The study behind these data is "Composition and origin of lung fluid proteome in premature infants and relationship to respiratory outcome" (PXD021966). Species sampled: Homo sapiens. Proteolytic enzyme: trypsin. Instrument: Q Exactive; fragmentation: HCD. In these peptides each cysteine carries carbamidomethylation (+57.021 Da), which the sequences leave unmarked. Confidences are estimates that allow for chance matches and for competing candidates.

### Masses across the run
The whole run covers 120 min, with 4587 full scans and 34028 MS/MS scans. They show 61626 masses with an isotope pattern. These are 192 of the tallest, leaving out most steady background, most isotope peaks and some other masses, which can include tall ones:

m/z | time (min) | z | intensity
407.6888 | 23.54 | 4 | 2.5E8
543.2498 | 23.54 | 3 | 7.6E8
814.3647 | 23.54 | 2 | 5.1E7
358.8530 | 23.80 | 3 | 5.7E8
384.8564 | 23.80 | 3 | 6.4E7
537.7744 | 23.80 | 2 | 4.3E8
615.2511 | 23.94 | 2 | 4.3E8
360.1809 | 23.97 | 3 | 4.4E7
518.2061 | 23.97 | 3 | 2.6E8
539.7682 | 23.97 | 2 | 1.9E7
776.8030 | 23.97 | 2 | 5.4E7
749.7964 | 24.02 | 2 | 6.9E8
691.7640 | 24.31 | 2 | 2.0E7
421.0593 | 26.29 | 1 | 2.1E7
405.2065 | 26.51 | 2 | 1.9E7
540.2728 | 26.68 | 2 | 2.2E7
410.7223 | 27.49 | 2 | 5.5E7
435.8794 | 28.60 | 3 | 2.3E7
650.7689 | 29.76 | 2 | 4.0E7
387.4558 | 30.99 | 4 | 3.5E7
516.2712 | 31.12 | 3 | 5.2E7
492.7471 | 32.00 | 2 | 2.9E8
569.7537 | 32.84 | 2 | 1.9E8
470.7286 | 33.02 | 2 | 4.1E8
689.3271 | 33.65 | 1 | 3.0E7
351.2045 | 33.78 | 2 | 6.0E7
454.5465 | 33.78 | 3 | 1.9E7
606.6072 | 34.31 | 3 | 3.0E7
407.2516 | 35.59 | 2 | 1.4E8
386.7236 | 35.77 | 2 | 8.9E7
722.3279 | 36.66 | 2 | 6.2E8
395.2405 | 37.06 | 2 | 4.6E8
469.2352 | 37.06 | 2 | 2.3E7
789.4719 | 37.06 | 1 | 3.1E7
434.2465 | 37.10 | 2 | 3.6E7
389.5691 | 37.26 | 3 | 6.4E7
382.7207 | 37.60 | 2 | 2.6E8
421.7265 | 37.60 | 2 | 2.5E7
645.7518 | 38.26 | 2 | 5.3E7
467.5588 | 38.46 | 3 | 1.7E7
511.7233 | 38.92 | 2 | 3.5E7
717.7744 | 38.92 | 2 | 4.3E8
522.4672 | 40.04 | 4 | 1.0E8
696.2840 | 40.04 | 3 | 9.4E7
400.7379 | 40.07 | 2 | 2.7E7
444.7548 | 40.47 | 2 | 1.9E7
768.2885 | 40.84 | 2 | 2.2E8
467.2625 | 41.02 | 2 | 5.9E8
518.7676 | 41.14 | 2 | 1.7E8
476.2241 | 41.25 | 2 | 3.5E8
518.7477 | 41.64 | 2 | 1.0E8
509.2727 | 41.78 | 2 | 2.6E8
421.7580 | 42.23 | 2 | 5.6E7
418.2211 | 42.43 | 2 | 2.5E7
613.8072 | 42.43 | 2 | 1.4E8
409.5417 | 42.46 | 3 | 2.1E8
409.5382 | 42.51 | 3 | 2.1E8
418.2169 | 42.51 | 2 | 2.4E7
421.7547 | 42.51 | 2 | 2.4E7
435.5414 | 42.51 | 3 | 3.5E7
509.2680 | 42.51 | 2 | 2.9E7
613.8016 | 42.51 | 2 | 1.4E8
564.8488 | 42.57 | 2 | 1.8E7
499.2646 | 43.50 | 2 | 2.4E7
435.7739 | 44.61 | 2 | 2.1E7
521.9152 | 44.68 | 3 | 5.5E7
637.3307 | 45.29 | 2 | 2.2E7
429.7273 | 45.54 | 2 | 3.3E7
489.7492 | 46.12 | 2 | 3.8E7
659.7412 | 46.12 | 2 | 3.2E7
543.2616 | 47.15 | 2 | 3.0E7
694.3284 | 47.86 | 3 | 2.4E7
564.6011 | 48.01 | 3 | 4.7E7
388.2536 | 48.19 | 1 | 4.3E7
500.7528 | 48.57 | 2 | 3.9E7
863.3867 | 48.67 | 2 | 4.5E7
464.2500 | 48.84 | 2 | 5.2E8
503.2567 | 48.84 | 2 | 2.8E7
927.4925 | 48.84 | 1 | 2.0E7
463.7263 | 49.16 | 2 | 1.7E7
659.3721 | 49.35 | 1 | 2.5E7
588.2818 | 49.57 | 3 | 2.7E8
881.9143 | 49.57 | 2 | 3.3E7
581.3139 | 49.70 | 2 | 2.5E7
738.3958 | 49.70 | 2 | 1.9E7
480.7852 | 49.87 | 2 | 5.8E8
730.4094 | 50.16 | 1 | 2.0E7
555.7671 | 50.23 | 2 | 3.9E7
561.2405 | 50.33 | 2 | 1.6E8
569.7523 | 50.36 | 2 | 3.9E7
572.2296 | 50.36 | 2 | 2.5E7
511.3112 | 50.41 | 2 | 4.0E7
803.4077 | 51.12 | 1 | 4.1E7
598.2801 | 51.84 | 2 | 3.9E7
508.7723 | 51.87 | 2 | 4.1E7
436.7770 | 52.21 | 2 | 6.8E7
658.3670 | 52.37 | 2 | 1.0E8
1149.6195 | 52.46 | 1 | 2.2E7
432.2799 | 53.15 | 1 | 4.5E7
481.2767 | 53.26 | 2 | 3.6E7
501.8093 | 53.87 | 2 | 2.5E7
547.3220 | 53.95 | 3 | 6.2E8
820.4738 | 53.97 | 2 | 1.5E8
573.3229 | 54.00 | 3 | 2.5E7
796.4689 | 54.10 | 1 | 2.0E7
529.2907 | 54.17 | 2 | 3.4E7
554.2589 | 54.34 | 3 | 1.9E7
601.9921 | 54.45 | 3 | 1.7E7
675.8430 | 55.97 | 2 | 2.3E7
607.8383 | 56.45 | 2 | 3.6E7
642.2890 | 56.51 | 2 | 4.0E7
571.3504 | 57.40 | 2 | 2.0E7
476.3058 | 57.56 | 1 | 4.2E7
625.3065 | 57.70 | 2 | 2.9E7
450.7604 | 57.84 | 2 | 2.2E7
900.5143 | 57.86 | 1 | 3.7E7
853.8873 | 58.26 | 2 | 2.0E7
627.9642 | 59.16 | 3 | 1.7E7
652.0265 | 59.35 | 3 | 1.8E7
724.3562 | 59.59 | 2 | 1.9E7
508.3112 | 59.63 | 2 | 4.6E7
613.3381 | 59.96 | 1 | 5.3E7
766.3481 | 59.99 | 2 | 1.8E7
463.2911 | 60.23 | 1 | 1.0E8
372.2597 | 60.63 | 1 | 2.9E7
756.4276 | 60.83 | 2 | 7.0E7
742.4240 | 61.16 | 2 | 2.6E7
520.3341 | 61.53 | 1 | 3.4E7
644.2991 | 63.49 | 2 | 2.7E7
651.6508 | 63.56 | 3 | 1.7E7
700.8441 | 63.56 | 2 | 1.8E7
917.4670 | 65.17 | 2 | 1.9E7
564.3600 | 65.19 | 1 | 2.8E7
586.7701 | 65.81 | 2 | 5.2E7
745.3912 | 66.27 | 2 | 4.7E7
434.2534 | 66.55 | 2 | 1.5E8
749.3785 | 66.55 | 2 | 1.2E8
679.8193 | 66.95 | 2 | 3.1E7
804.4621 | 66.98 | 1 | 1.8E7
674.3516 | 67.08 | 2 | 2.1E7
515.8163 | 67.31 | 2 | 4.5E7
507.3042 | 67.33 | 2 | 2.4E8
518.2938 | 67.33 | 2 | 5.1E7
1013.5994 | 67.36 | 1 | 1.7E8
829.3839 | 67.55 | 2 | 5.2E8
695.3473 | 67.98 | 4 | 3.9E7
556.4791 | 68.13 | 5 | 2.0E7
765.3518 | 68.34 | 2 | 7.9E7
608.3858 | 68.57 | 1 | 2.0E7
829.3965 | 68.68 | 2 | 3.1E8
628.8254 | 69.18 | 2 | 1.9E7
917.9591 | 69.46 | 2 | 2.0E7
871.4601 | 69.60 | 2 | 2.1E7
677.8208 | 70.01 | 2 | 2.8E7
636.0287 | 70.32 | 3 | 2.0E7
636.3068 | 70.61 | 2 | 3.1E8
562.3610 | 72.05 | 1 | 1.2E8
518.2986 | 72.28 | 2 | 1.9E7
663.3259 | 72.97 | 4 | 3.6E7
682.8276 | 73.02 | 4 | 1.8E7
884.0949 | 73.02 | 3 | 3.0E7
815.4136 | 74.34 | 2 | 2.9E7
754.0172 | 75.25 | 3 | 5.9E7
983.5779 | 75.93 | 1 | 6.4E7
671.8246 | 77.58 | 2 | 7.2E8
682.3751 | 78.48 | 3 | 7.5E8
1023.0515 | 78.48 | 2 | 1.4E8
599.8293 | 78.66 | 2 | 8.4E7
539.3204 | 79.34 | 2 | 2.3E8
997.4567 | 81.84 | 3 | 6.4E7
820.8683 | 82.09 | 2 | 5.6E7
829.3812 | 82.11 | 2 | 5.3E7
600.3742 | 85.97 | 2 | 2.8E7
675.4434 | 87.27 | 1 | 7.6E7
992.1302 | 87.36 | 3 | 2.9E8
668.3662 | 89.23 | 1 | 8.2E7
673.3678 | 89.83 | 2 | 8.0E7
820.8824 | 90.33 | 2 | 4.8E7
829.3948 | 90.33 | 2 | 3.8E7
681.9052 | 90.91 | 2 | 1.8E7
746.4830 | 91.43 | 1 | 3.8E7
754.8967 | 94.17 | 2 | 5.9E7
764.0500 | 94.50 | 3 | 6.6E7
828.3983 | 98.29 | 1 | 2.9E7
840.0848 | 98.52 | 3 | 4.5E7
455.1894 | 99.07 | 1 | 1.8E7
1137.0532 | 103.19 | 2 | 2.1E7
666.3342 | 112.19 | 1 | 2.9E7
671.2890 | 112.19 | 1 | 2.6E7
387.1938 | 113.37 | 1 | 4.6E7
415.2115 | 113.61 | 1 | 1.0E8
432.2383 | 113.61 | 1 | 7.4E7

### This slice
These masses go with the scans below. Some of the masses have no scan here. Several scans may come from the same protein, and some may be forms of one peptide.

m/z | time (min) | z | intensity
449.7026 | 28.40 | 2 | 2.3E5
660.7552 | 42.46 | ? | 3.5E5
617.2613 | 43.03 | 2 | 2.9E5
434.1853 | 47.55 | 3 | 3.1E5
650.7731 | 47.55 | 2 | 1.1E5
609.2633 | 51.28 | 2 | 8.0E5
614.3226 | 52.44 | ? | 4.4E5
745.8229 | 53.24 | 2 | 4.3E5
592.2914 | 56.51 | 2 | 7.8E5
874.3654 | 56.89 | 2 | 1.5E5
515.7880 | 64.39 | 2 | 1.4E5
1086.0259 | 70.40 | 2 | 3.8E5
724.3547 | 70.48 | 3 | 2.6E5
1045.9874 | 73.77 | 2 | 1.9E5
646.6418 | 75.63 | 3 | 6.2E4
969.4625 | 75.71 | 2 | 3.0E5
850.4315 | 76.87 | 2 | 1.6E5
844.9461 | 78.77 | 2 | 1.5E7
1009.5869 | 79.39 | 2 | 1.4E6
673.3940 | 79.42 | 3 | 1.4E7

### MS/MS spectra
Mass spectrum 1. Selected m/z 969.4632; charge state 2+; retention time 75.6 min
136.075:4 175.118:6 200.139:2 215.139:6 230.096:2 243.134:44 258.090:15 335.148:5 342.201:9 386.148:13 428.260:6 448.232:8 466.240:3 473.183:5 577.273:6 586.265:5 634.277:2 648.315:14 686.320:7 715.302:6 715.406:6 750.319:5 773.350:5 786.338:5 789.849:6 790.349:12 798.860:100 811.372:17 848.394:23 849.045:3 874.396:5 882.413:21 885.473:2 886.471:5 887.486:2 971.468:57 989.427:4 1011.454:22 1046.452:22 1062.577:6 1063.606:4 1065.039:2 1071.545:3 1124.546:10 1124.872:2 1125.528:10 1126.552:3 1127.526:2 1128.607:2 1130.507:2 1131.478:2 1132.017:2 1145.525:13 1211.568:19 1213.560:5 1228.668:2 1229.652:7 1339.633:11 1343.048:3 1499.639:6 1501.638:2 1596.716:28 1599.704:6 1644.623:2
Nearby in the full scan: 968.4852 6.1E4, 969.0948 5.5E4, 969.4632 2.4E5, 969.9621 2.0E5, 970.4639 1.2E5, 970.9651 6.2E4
Candidate sequences: {"LEVPCQSLEAYAELCR": "near certain, 99%"}
Source protein: Mucin-5B (MUC5B, Q9HC84)
Interpreted peaks: 798.860 = y(13)^2, 243.134 = b(2), 1596.716 = y(13), 848.394 = y(14)^2, 1011.454 = y(8), 882.413 = y(7), 1211.568 = y(10), 811.372 = y(6), 258.090 = int(PC), 648.315 = y(5), 386.148 = int(PCQ), 790.349 = y(13)-NH3^2, 1339.633 = y(11), 1124.546 = y(9), 342.201 = b(3), 448.232 = y(3), 215.139 = a(2), 577.273 = y(4), 175.118 = y(1), 789.849 = y(13)-H2O^2, 1499.639 = y(12), 715.302 = int(PCQSLE), 586.265 = int(PCQSL), 335.148 = y(2), 473.183 = int(PCQS), 136.075 = imm. Y, 1127.526 = b(10), 230.096 = int(PC-CO)

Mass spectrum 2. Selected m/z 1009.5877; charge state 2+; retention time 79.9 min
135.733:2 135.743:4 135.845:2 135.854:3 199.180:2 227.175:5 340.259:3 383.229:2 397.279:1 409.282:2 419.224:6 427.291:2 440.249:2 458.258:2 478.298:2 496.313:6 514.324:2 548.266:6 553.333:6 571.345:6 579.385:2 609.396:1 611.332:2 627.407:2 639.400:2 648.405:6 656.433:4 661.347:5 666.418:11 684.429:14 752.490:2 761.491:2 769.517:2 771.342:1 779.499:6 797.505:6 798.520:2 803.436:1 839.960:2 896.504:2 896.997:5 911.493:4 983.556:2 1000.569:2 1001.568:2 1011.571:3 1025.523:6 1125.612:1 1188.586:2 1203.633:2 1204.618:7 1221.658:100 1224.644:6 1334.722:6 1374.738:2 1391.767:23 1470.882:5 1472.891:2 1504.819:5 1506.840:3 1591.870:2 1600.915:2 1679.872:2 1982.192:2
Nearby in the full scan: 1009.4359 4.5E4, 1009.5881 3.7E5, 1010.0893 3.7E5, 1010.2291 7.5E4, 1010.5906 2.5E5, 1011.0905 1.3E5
Candidate sequences: {"LLLSSLGIPVNHLIEGSQK": "near certain, 99%"}
Source protein: Secretoglobin family 3A member 1 (SCGB3A1, Q96QR1)
Interpreted peaks: 1221.658 = y(11), 1391.767 = y(13), 684.429 = b(7), 666.418 = b(7)-H2O, 1204.618 = y(11)-NH3, 1334.722 = y(12), 419.224 = y(4), 797.505 = b(8), 779.499 = b(8)-H2O, 496.313 = b(5)-H2O, 1025.523 = y(9), 548.266 = y(5), 227.175 = b(2), 1470.882 = b(14), 661.347 = y(6), 911.493 = y(8), 656.433 = a(7), 340.259 = b(3), 409.282 = b(4)-H2O, 769.517 = a(8), 514.324 = b(5), 839.960 = y(16)^2, 611.332 = y(11)^2, 896.504 = y(17)^2, 199.180 = a(2), 427.291 = b(4), 627.407 = b(6), 1591.870 = y(15), 1000.569 = prec-H2O^2, 1203.633 = y(11)-H2O, 1374.738 = y(13)-NH3, 609.396 = b(6)-H2O

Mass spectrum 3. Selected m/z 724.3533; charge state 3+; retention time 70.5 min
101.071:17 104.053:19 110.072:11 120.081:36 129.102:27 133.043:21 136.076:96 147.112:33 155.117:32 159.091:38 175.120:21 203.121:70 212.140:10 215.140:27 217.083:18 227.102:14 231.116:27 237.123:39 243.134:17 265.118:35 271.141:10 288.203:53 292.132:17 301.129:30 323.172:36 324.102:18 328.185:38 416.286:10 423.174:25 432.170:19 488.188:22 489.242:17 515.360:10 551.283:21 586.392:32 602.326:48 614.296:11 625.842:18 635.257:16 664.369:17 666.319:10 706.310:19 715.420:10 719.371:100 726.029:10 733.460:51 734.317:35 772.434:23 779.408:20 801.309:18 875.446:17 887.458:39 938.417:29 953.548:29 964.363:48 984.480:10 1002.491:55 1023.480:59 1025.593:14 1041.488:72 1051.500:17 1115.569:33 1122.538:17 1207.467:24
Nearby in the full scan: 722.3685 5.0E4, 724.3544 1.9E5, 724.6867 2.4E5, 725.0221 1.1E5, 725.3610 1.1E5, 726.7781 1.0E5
Candidate sequences: {"EIYCPAPPQIDN(+0.98)GIIQGER": "near certain, 99%"}
Source protein: Complement decay-accelerating factor (CD55, P08174)
Interpreted peaks: 719.371 = y(13)^2, 136.076 = imm. Y, 1002.491 = y(9), 602.326 = y(5), 887.458 = y(8), 323.172 = int(PPQ), 734.317 = b(6), 1115.569 = y(10), 215.140 = a(2), 772.434 = y(7), 175.120 = y(1), 133.043 = imm. C(cam), 551.283 = int(PPQID), 101.071 = imm. Q, 489.242 = y(4), 243.134 = b(2), 984.480 = y(9)-H2O

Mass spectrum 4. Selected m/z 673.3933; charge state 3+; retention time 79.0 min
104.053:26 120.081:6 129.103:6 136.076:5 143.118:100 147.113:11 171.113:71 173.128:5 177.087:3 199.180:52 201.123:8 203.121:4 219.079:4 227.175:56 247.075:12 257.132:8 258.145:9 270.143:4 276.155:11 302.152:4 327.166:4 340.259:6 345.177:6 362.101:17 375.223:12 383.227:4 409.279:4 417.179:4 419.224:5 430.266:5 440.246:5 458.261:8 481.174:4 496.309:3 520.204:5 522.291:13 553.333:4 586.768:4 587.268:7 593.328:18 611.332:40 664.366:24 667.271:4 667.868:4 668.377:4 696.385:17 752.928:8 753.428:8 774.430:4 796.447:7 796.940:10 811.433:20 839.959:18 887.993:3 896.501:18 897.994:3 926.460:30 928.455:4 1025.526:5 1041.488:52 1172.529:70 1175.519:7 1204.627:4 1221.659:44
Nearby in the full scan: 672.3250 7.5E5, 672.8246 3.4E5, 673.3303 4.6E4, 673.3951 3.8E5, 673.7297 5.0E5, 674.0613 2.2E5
The same neutral mass as scan 2, at another charge. The peaks in common include that scan's b(2), b(3), y(4), y(11), y(11)^2, y(16)^2 and y(17)^2.
Candidate sequences: {"LLLSSLGIPVNHLIEGSQK": "near certain, 99%"}
Source protein: Secretoglobin family 3A member 1 (SCGB3A1, Q96QR1)
Interpreted peaks: 227.175 = b(2), 199.180 = a(2), 1221.659 = y(11), 611.332 = y(11)^2, 839.959 = y(16)^2, 896.501 = y(17)^2, 696.385 = y(13)^2, 147.113 = y(1), 258.145 = y(2)-NH3, 753.428 = y(14)^2 isotope, 752.928 = y(14)^2, 796.447 = y(15)^2, 345.177 = y(3)-NH3, 340.259 = b(3), 129.103 = y(1)-H2O, 419.224 = y(4), 774.430 = y(7), 1204.627 = y(11)-NH3, 667.868 = y(12)^2, 409.279 = b(4)-H2O, 496.309 = b(5)-H2O, 887.993 = y(17)-NH3^2
Probably mixed in: AVMDDFAAFVEK, 2+, precursor 671.82. Ions: 171.113 = b(2), 276.155 = y(2), 302.152 = b(3), 375.223 = y(3), 417.179 = b(4), 522.291 = y(4), 593.328 = y(5), 664.366 = y(6), 811.433 = y(7), 926.460 = y(8), 1041.488 = y(9), 1172.529 = y(10)

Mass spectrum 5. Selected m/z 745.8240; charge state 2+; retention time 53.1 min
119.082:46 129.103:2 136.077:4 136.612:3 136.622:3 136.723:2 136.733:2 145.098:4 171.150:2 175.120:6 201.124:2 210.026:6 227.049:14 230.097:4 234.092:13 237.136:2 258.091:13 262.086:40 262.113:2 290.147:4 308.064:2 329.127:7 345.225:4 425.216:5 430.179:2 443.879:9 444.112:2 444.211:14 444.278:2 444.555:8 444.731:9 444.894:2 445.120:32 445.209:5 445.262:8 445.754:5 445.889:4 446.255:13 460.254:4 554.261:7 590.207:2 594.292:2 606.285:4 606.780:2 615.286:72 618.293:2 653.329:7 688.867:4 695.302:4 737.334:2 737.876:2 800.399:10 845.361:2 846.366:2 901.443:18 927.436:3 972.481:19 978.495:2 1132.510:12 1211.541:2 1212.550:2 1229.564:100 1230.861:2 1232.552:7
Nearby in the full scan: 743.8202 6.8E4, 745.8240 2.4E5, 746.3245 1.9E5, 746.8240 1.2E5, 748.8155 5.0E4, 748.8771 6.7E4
Candidate sequences: {"TCPCATFVEYSR": "near certain, 99%"}
Source protein: Mucin-5B (MUC5B, Q9HC84)
Interpreted peaks: 1229.564 = y(10), 615.286 = y(10)^2, 262.086 = b(2), 972.481 = y(8), 901.443 = y(7), 234.092 = a(2), 258.091 = int(CP), 1132.510 = y(9), 800.399 = y(6), 329.127 = int(PCA), 554.261 = y(4), 653.329 = y(5), 175.120 = y(1), 425.216 = y(3), 230.097 = int(CP-CO), 606.285 = y(10)-H2O^2, 695.302 = y(11)^2, 136.077 = imm. Y, 430.179 = int(PCAT), 590.207 = b(5)

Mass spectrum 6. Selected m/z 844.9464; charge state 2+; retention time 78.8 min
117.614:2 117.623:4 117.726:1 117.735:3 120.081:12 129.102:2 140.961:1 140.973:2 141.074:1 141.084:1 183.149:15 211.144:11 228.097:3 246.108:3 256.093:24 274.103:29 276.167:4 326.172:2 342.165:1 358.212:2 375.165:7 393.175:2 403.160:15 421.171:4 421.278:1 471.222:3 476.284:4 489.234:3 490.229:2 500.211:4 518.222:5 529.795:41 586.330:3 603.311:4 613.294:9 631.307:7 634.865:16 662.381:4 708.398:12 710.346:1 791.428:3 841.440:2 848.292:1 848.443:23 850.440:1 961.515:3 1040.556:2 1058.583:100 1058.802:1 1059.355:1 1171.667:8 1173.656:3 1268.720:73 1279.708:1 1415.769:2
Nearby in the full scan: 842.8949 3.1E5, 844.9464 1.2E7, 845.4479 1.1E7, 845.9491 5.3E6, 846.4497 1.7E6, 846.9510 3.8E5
Candidate sequences: {"DGTFPLPIGESVTVTR": "near certain, 99%"}
Source protein: Intercellular adhesion molecule 1 (ICAM1, P05362)
Interpreted peaks: 1058.583 = y(10), 1268.720 = y(12), 529.795 = y(10)^2, 274.103 = b(3), 256.093 = b(3)-H2O, 848.443 = y(8), 634.865 = y(12)^2, 403.160 = b(4)-H2O, 183.149 = int(PL-CO), 120.081 = imm. F, 708.398 = y(13)^2, 211.144 = int(PL), 613.294 = b(6)-H2O, 1171.667 = y(11), 631.307 = b(6), 518.222 = b(5), 662.381 = y(6), 500.211 = b(5)-H2O, 476.284 = y(4), 276.167 = y(2), 421.171 = b(4), 603.311 = a(6), 246.108 = a(3), 586.330 = y(11)^2, 791.428 = y(7), 393.175 = a(4), 841.440 = b(8), 490.229 = a(5), 358.212 = y(3)-NH3, 421.278 = int(PLPI), 710.346 = b(7)-H2O

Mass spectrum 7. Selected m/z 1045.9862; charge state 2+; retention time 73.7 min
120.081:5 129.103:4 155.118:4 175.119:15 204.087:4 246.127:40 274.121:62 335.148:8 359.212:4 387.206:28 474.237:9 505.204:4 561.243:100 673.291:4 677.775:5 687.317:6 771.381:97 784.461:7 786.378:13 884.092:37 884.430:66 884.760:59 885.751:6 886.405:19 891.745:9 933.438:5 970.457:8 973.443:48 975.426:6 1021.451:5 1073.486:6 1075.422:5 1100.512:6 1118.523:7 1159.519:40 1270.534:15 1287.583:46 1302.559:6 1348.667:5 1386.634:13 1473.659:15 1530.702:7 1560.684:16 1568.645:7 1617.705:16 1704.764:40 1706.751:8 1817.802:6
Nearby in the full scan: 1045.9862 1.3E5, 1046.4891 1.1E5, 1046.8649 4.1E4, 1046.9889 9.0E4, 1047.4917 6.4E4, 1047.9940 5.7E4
Candidate sequences: {"CLISGSSVQWSDPLPECR": "near certain, 99%"}
Source protein: Complement decay-accelerating factor (CD55, P08174)
Interpreted peaks: 561.243 = y(4), 771.381 = y(6), 274.121 = b(2), 973.443 = y(8), 1287.583 = y(10), 246.127 = a(2), 1159.519 = y(9), 1704.764 = y(15), 387.206 = b(3), 886.405 = y(7), 1617.705 = y(14), 1560.684 = y(13), 1270.534 = y(10)-NH3, 175.119 = y(1), 1473.659 = y(12), 1386.634 = y(11), 786.378 = b(8)-H2O, 474.237 = b(4), 335.148 = y(2), 1118.523 = b(10), 1530.702 = b(14), 1302.559 = b(12)-H2O, 1100.512 = b(10)-H2O, 687.317 = b(7)-H2O, 359.212 = a(3)

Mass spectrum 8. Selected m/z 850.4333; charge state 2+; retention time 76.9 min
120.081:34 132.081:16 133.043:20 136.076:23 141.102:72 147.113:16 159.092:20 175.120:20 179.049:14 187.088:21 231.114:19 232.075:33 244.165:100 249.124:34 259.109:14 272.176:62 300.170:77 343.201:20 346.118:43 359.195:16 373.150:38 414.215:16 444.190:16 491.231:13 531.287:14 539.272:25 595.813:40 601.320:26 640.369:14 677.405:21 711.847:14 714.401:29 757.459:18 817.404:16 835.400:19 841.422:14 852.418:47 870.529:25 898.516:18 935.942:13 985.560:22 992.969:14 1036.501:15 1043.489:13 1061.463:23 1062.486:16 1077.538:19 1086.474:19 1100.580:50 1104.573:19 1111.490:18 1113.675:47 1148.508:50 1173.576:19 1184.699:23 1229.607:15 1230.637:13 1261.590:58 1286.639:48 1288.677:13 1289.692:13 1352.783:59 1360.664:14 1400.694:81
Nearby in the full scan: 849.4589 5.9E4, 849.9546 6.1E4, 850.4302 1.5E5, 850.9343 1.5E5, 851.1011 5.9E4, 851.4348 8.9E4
Candidate sequences: {"LWNGEDSALLELDPK": "near certain, 99%"}
Source protein: Mucin-5B (MUC5B, Q9HC84)
Interpreted peaks: 244.165 = y(2), 1400.694 = y(13), 300.170 = b(2), 272.176 = a(2), 1100.580 = y(10), 1286.639 = y(12), 714.401 = y(6), 601.320 = y(5), 985.560 = y(9), 159.092 = imm. W, 898.516 = y(8), 147.113 = y(1), 414.215 = b(3), 359.195 = y(3), 1229.607 = y(11), 841.422 = prec-H2O^2

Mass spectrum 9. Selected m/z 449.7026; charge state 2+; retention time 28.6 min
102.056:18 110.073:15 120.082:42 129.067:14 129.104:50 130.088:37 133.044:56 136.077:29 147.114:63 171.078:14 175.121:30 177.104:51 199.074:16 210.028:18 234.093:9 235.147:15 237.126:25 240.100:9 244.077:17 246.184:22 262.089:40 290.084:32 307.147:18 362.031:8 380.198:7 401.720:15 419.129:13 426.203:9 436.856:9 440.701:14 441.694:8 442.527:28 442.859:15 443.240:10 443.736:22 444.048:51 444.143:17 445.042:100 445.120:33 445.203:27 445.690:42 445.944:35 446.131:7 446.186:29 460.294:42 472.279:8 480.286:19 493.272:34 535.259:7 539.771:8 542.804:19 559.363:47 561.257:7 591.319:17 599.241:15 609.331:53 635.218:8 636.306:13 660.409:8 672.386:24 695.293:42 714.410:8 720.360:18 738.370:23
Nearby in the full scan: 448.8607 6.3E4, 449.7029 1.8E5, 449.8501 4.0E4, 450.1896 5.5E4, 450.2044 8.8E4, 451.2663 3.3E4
Candidate sequences: {"CEESFVK": "near certain, 99%"}
Source protein: Complement decay-accelerating factor (CD55, P08174) (or a close relative)
Interpreted peaks: 147.114 = y(1), 133.044 = a(1), 609.331 = y(5), 129.104 = y(1)-H2O, 120.082 = imm. F, 262.089 = a(2), 130.088 = y(1)-NH3, 290.084 = b(2), 738.370 = y(6), 246.184 = y(2), 480.286 = y(4), 720.360 = y(6)-H2O, 102.056 = imm. E, 591.319 = y(5)-H2O, 440.701 = prec-H2O^2, 419.129 = b(3), 635.218 = b(5)-H2O

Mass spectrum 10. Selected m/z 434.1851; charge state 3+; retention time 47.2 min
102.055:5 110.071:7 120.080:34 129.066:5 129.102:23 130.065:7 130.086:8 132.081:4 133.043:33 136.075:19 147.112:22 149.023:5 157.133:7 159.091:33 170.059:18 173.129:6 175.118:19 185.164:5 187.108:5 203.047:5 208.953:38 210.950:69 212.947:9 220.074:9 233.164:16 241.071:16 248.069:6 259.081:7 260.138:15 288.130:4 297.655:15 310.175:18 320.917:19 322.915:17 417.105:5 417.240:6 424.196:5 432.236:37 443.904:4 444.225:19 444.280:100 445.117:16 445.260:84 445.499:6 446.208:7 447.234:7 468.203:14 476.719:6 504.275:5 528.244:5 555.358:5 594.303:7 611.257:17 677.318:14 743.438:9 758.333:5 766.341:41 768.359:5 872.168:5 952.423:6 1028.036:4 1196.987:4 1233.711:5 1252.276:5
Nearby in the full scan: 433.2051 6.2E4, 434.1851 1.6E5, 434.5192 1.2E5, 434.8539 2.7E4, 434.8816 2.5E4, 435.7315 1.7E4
Candidate sequences: {"CSTWGDFHYK": "near certain, 99%"}
Source protein: Mucin-5B (MUC5B, Q9HC84)
Interpreted peaks: 766.341 = y(6), 120.080 = imm. F, 133.043 = a(1), 159.091 = imm. W, 129.102 = y(1)-H2O, 147.112 = y(1), 136.075 = imm. Y, 310.175 = y(2), 297.655 = y(4)^2, 468.203 = y(7)-NH3^2, 220.074 = a(2), 130.086 = y(1)-NH3, 447.234 = y(3), 594.303 = y(4), 110.071 = imm. H, 476.719 = y(7)^2, 248.069 = b(2), 952.423 = y(7)

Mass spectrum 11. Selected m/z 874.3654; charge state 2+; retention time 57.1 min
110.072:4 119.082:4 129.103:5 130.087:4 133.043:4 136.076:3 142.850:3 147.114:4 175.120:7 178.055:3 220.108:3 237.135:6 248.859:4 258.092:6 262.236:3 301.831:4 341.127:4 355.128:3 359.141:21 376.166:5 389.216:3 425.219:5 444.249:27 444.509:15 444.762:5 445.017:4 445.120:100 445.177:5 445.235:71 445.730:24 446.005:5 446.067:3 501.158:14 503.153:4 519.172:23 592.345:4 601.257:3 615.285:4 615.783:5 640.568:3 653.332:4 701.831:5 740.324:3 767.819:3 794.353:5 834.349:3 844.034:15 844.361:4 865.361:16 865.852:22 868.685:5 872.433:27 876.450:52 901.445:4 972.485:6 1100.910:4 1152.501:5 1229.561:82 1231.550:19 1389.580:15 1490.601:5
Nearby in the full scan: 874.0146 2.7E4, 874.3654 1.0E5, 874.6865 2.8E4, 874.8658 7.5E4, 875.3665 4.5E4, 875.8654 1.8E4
Against scan 5, this peptide measures about 257.08 Da heavier. Recurring here: scan 5's y(1), y(3), y(5), y(7), y(8), y(10) and y(10)^2. Moved by the same mass: scan 5's b(2) to 519.172 (b(4) here), y(9) to 1389.580 (y(11) here).
Candidate sequences: {"CPTCPCATFVEYSR": "near certain, 99%"}
Source protein: Mucin-5B (MUC5B, Q9HC84)
Interpreted peaks: 1229.561 = y(10), 519.172 = b(4), 865.852 = prec-NH3^2, 359.141 = b(3), 865.361 = prec-H2O^2, 1389.580 = y(11), 501.158 = b(4)-H2O, 175.120 = y(1), 972.485 = y(8), 258.092 = b(2), 425.219 = y(3), 794.353 = y(13)^2, 615.783 = y(10)^2 isotope, 653.332 = y(5), 133.043 = a(1), 341.127 = b(3)-H2O, 901.445 = y(7), 615.285 = y(10)^2, 136.076 = imm. Y

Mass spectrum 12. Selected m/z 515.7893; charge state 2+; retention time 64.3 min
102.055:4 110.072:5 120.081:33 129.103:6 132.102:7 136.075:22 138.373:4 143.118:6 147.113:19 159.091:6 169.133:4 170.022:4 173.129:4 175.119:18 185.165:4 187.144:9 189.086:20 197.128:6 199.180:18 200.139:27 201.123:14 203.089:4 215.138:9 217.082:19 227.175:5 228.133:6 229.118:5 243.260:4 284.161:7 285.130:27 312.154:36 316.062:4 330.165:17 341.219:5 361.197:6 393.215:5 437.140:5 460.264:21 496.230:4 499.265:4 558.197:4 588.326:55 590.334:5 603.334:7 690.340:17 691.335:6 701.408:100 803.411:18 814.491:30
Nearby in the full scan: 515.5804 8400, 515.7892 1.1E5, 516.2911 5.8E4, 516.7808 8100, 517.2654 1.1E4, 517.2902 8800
Candidate sequences: {"DTIIQVWR": "near certain, 99%"}
Source protein: Beta-hexosaminidase subunit alpha (HEXA, P06865)
Interpreted peaks: 701.408 = y(5), 588.326 = y(4), 312.154 = b(3)-H2O, 814.491 = y(6), 200.139 = int(QV-CO), 460.264 = y(3), 189.086 = a(2), 217.082 = b(2), 199.180 = int(II-CO), 175.119 = y(1), 330.165 = b(3), 187.144 = int(TI-CO), 215.138 = int(TI), 361.197 = y(2), 159.091 = imm. W, 228.133 = int(QV), 197.128 = int(TI-H2O), 227.175 = int(II), 341.219 = int(IQV)

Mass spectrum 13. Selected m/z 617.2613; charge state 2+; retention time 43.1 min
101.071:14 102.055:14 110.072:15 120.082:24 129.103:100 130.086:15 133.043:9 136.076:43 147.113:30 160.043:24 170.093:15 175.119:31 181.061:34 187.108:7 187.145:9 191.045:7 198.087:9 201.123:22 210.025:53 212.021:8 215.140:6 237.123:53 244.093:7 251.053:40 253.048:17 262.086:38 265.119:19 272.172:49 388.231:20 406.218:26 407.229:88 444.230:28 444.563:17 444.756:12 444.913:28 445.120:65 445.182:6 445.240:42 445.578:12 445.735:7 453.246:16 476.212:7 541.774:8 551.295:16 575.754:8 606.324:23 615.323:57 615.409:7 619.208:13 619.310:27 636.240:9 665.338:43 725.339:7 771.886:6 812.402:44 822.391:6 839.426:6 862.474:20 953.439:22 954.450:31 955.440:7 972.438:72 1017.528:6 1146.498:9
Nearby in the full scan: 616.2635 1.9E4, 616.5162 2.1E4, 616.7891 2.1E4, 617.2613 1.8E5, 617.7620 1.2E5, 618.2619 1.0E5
Candidate sequences: {"NM(+15.99)CFNYNVR": "near certain, 99%"}
Source protein: Mucin-5B (MUC5B, Q9HC84)
Interpreted peaks: 972.438 = y(7), 812.402 = y(6), 136.076 = imm. Y, 665.338 = y(5), 262.086 = b(2), 175.119 = y(1), 120.082 = imm. F, 388.231 = y(3), 551.295 = y(4), 198.087 = b(2)-CH4SO, 133.043 = imm. C(cam)

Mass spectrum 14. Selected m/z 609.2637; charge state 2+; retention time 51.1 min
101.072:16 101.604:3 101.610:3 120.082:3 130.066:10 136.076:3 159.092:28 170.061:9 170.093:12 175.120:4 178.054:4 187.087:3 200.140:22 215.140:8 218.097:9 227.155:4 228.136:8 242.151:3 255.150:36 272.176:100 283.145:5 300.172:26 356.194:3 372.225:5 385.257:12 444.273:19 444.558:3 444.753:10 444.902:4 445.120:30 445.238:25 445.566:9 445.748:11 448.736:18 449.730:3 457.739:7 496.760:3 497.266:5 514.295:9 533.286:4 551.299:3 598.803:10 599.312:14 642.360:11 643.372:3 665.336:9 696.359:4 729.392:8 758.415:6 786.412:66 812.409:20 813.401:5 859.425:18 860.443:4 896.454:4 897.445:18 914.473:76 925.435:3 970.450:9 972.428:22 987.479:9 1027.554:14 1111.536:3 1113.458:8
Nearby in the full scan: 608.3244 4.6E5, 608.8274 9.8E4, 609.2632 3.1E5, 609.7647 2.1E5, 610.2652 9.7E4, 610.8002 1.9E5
Relative to scan 13, the neutral mass is about 16.00 Da lighter. Recurring here: that scan's y(1), y(4), y(5), y(6) and y(7).
Candidate sequences: {"NMCFNYNVR": "very likely, 85%"}
Source protein: Mucin-5B (MUC5B, Q9HC84)
Interpreted peaks: 972.428 = y(7), 812.409 = y(6), 218.097 = a(2), 665.336 = y(5), 175.120 = y(1), 533.286 = y(4)-H2O, 136.076 = imm. Y, 551.299 = y(4), 120.082 = imm. F

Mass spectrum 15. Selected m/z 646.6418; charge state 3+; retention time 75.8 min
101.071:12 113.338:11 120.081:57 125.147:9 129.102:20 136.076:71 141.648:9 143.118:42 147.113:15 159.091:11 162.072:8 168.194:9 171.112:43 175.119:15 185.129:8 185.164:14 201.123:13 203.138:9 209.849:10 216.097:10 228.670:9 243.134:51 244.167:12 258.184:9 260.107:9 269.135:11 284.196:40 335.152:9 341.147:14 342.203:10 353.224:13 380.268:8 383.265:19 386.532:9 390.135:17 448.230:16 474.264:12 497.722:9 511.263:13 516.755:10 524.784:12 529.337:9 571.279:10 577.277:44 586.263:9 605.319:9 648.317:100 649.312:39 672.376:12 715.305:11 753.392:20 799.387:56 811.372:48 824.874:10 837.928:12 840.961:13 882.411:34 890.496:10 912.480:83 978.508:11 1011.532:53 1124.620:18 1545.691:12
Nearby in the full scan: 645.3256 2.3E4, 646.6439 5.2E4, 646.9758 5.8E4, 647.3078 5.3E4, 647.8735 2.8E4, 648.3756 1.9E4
Same neutral mass as scan 1, in a different charge state and at about the same time. The peaks in common include scan 1's b(3), y(1), y(2), y(3), y(4), y(5), y(6) and y(7).
Candidate sequences: {"LEVPCQSLEAYAELCR": "near certain, 99%"}
Source protein: Mucin-5B (MUC5B, Q9HC84)
Interpreted peaks: 648.317 = y(5), 136.076 = imm. Y, 243.134 = b(2), 811.372 = y(6), 577.277 = y(4), 882.411 = y(7), 448.230 = y(3), 175.119 = y(1), 101.071 = imm. Q, 715.305 = int(PCQSLE), 342.203 = b(3), 586.263 = int(PCQSL), 497.722 = y(8)-NH3^2, 335.152 = y(2)

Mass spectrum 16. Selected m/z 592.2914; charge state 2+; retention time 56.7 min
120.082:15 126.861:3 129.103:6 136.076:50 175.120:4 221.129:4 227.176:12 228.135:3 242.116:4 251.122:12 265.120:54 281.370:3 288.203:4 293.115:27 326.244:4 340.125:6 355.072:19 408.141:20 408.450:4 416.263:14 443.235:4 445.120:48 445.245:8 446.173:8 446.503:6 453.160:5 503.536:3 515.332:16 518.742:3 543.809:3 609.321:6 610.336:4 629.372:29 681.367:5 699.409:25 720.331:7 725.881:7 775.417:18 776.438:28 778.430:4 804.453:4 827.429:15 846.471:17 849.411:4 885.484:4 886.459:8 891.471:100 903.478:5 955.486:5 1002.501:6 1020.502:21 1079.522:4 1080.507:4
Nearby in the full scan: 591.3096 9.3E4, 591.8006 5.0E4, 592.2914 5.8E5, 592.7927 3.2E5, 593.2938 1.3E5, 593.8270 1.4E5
Candidate sequences: {"YEDFNVQLR": "near certain, 99%"}
Source protein: Mucin-5B (MUC5B, Q9HC84)
Interpreted peaks: 891.471 = y(7), 265.120 = a(2), 136.076 = imm. Y, 629.372 = y(5), 776.438 = y(6), 293.115 = b(2), 1020.502 = y(8), 408.141 = b(3), 515.332 = y(4), 120.082 = imm. F, 416.263 = y(3), 1002.501 = y(8)-H2O, 288.203 = y(2), 175.120 = y(1), 228.135 = int(VQ)

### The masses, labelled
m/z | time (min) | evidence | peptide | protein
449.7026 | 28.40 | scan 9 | CEESFVK | CD55 (or a close relative)
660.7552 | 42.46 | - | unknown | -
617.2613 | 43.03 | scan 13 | NM(+15.99)CFNYNVR | MUC5B
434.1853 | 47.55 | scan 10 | CSTWGDFHYK | MUC5B
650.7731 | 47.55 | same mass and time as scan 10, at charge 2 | CSTWGDFHYK | MUC5B
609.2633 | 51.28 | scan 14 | NMCFNYNVR | MUC5B
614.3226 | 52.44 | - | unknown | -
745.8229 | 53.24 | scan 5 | TCPCATFVEYSR | MUC5B
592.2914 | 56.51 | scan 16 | YEDFNVQLR | MUC5B
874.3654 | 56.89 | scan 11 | CPTCPCATFVEYSR | MUC5B
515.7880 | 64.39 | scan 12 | DTIIQVWR | HEXA
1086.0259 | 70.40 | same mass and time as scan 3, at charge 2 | EIYCPAPPQIDN(+0.98)GIIQGER | CD55
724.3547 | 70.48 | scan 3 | EIYCPAPPQIDN(+0.98)GIIQGER | CD55
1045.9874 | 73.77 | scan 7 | CLISGSSVQWSDPLPECR | CD55
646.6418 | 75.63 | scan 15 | LEVPCQSLEAYAELCR | MUC5B
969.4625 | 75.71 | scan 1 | LEVPCQSLEAYAELCR | MUC5B
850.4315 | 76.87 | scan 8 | LWNGEDSALLELDPK | MUC5B
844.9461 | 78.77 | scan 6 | DGTFPLPIGESVTVTR | ICAM1
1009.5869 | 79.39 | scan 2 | LLLSSLGIPVNHLIEGSQK | SCGB3A1
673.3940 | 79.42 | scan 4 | LLLSSLGIPVNHLIEGSQK | SCGB3A1

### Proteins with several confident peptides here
- Scans 1, 5, 8, 10, 11, 13, 14, 15 and 16: 7 peptides of Mucin-5B (MUC5B, Q9HC84). These scans cover residues 77-86, 111-119, 184-198, 294-307, 1867-1875 and 5324-5339 of its 5762 residues.
- Scans 3, 7 and 9: 3 peptides of Complement decay-accelerating factor (CD55, P08174). These scans cover residues 65-71 and 204-240 of its 381 residues. 1 of the peptides could also come from a close relative.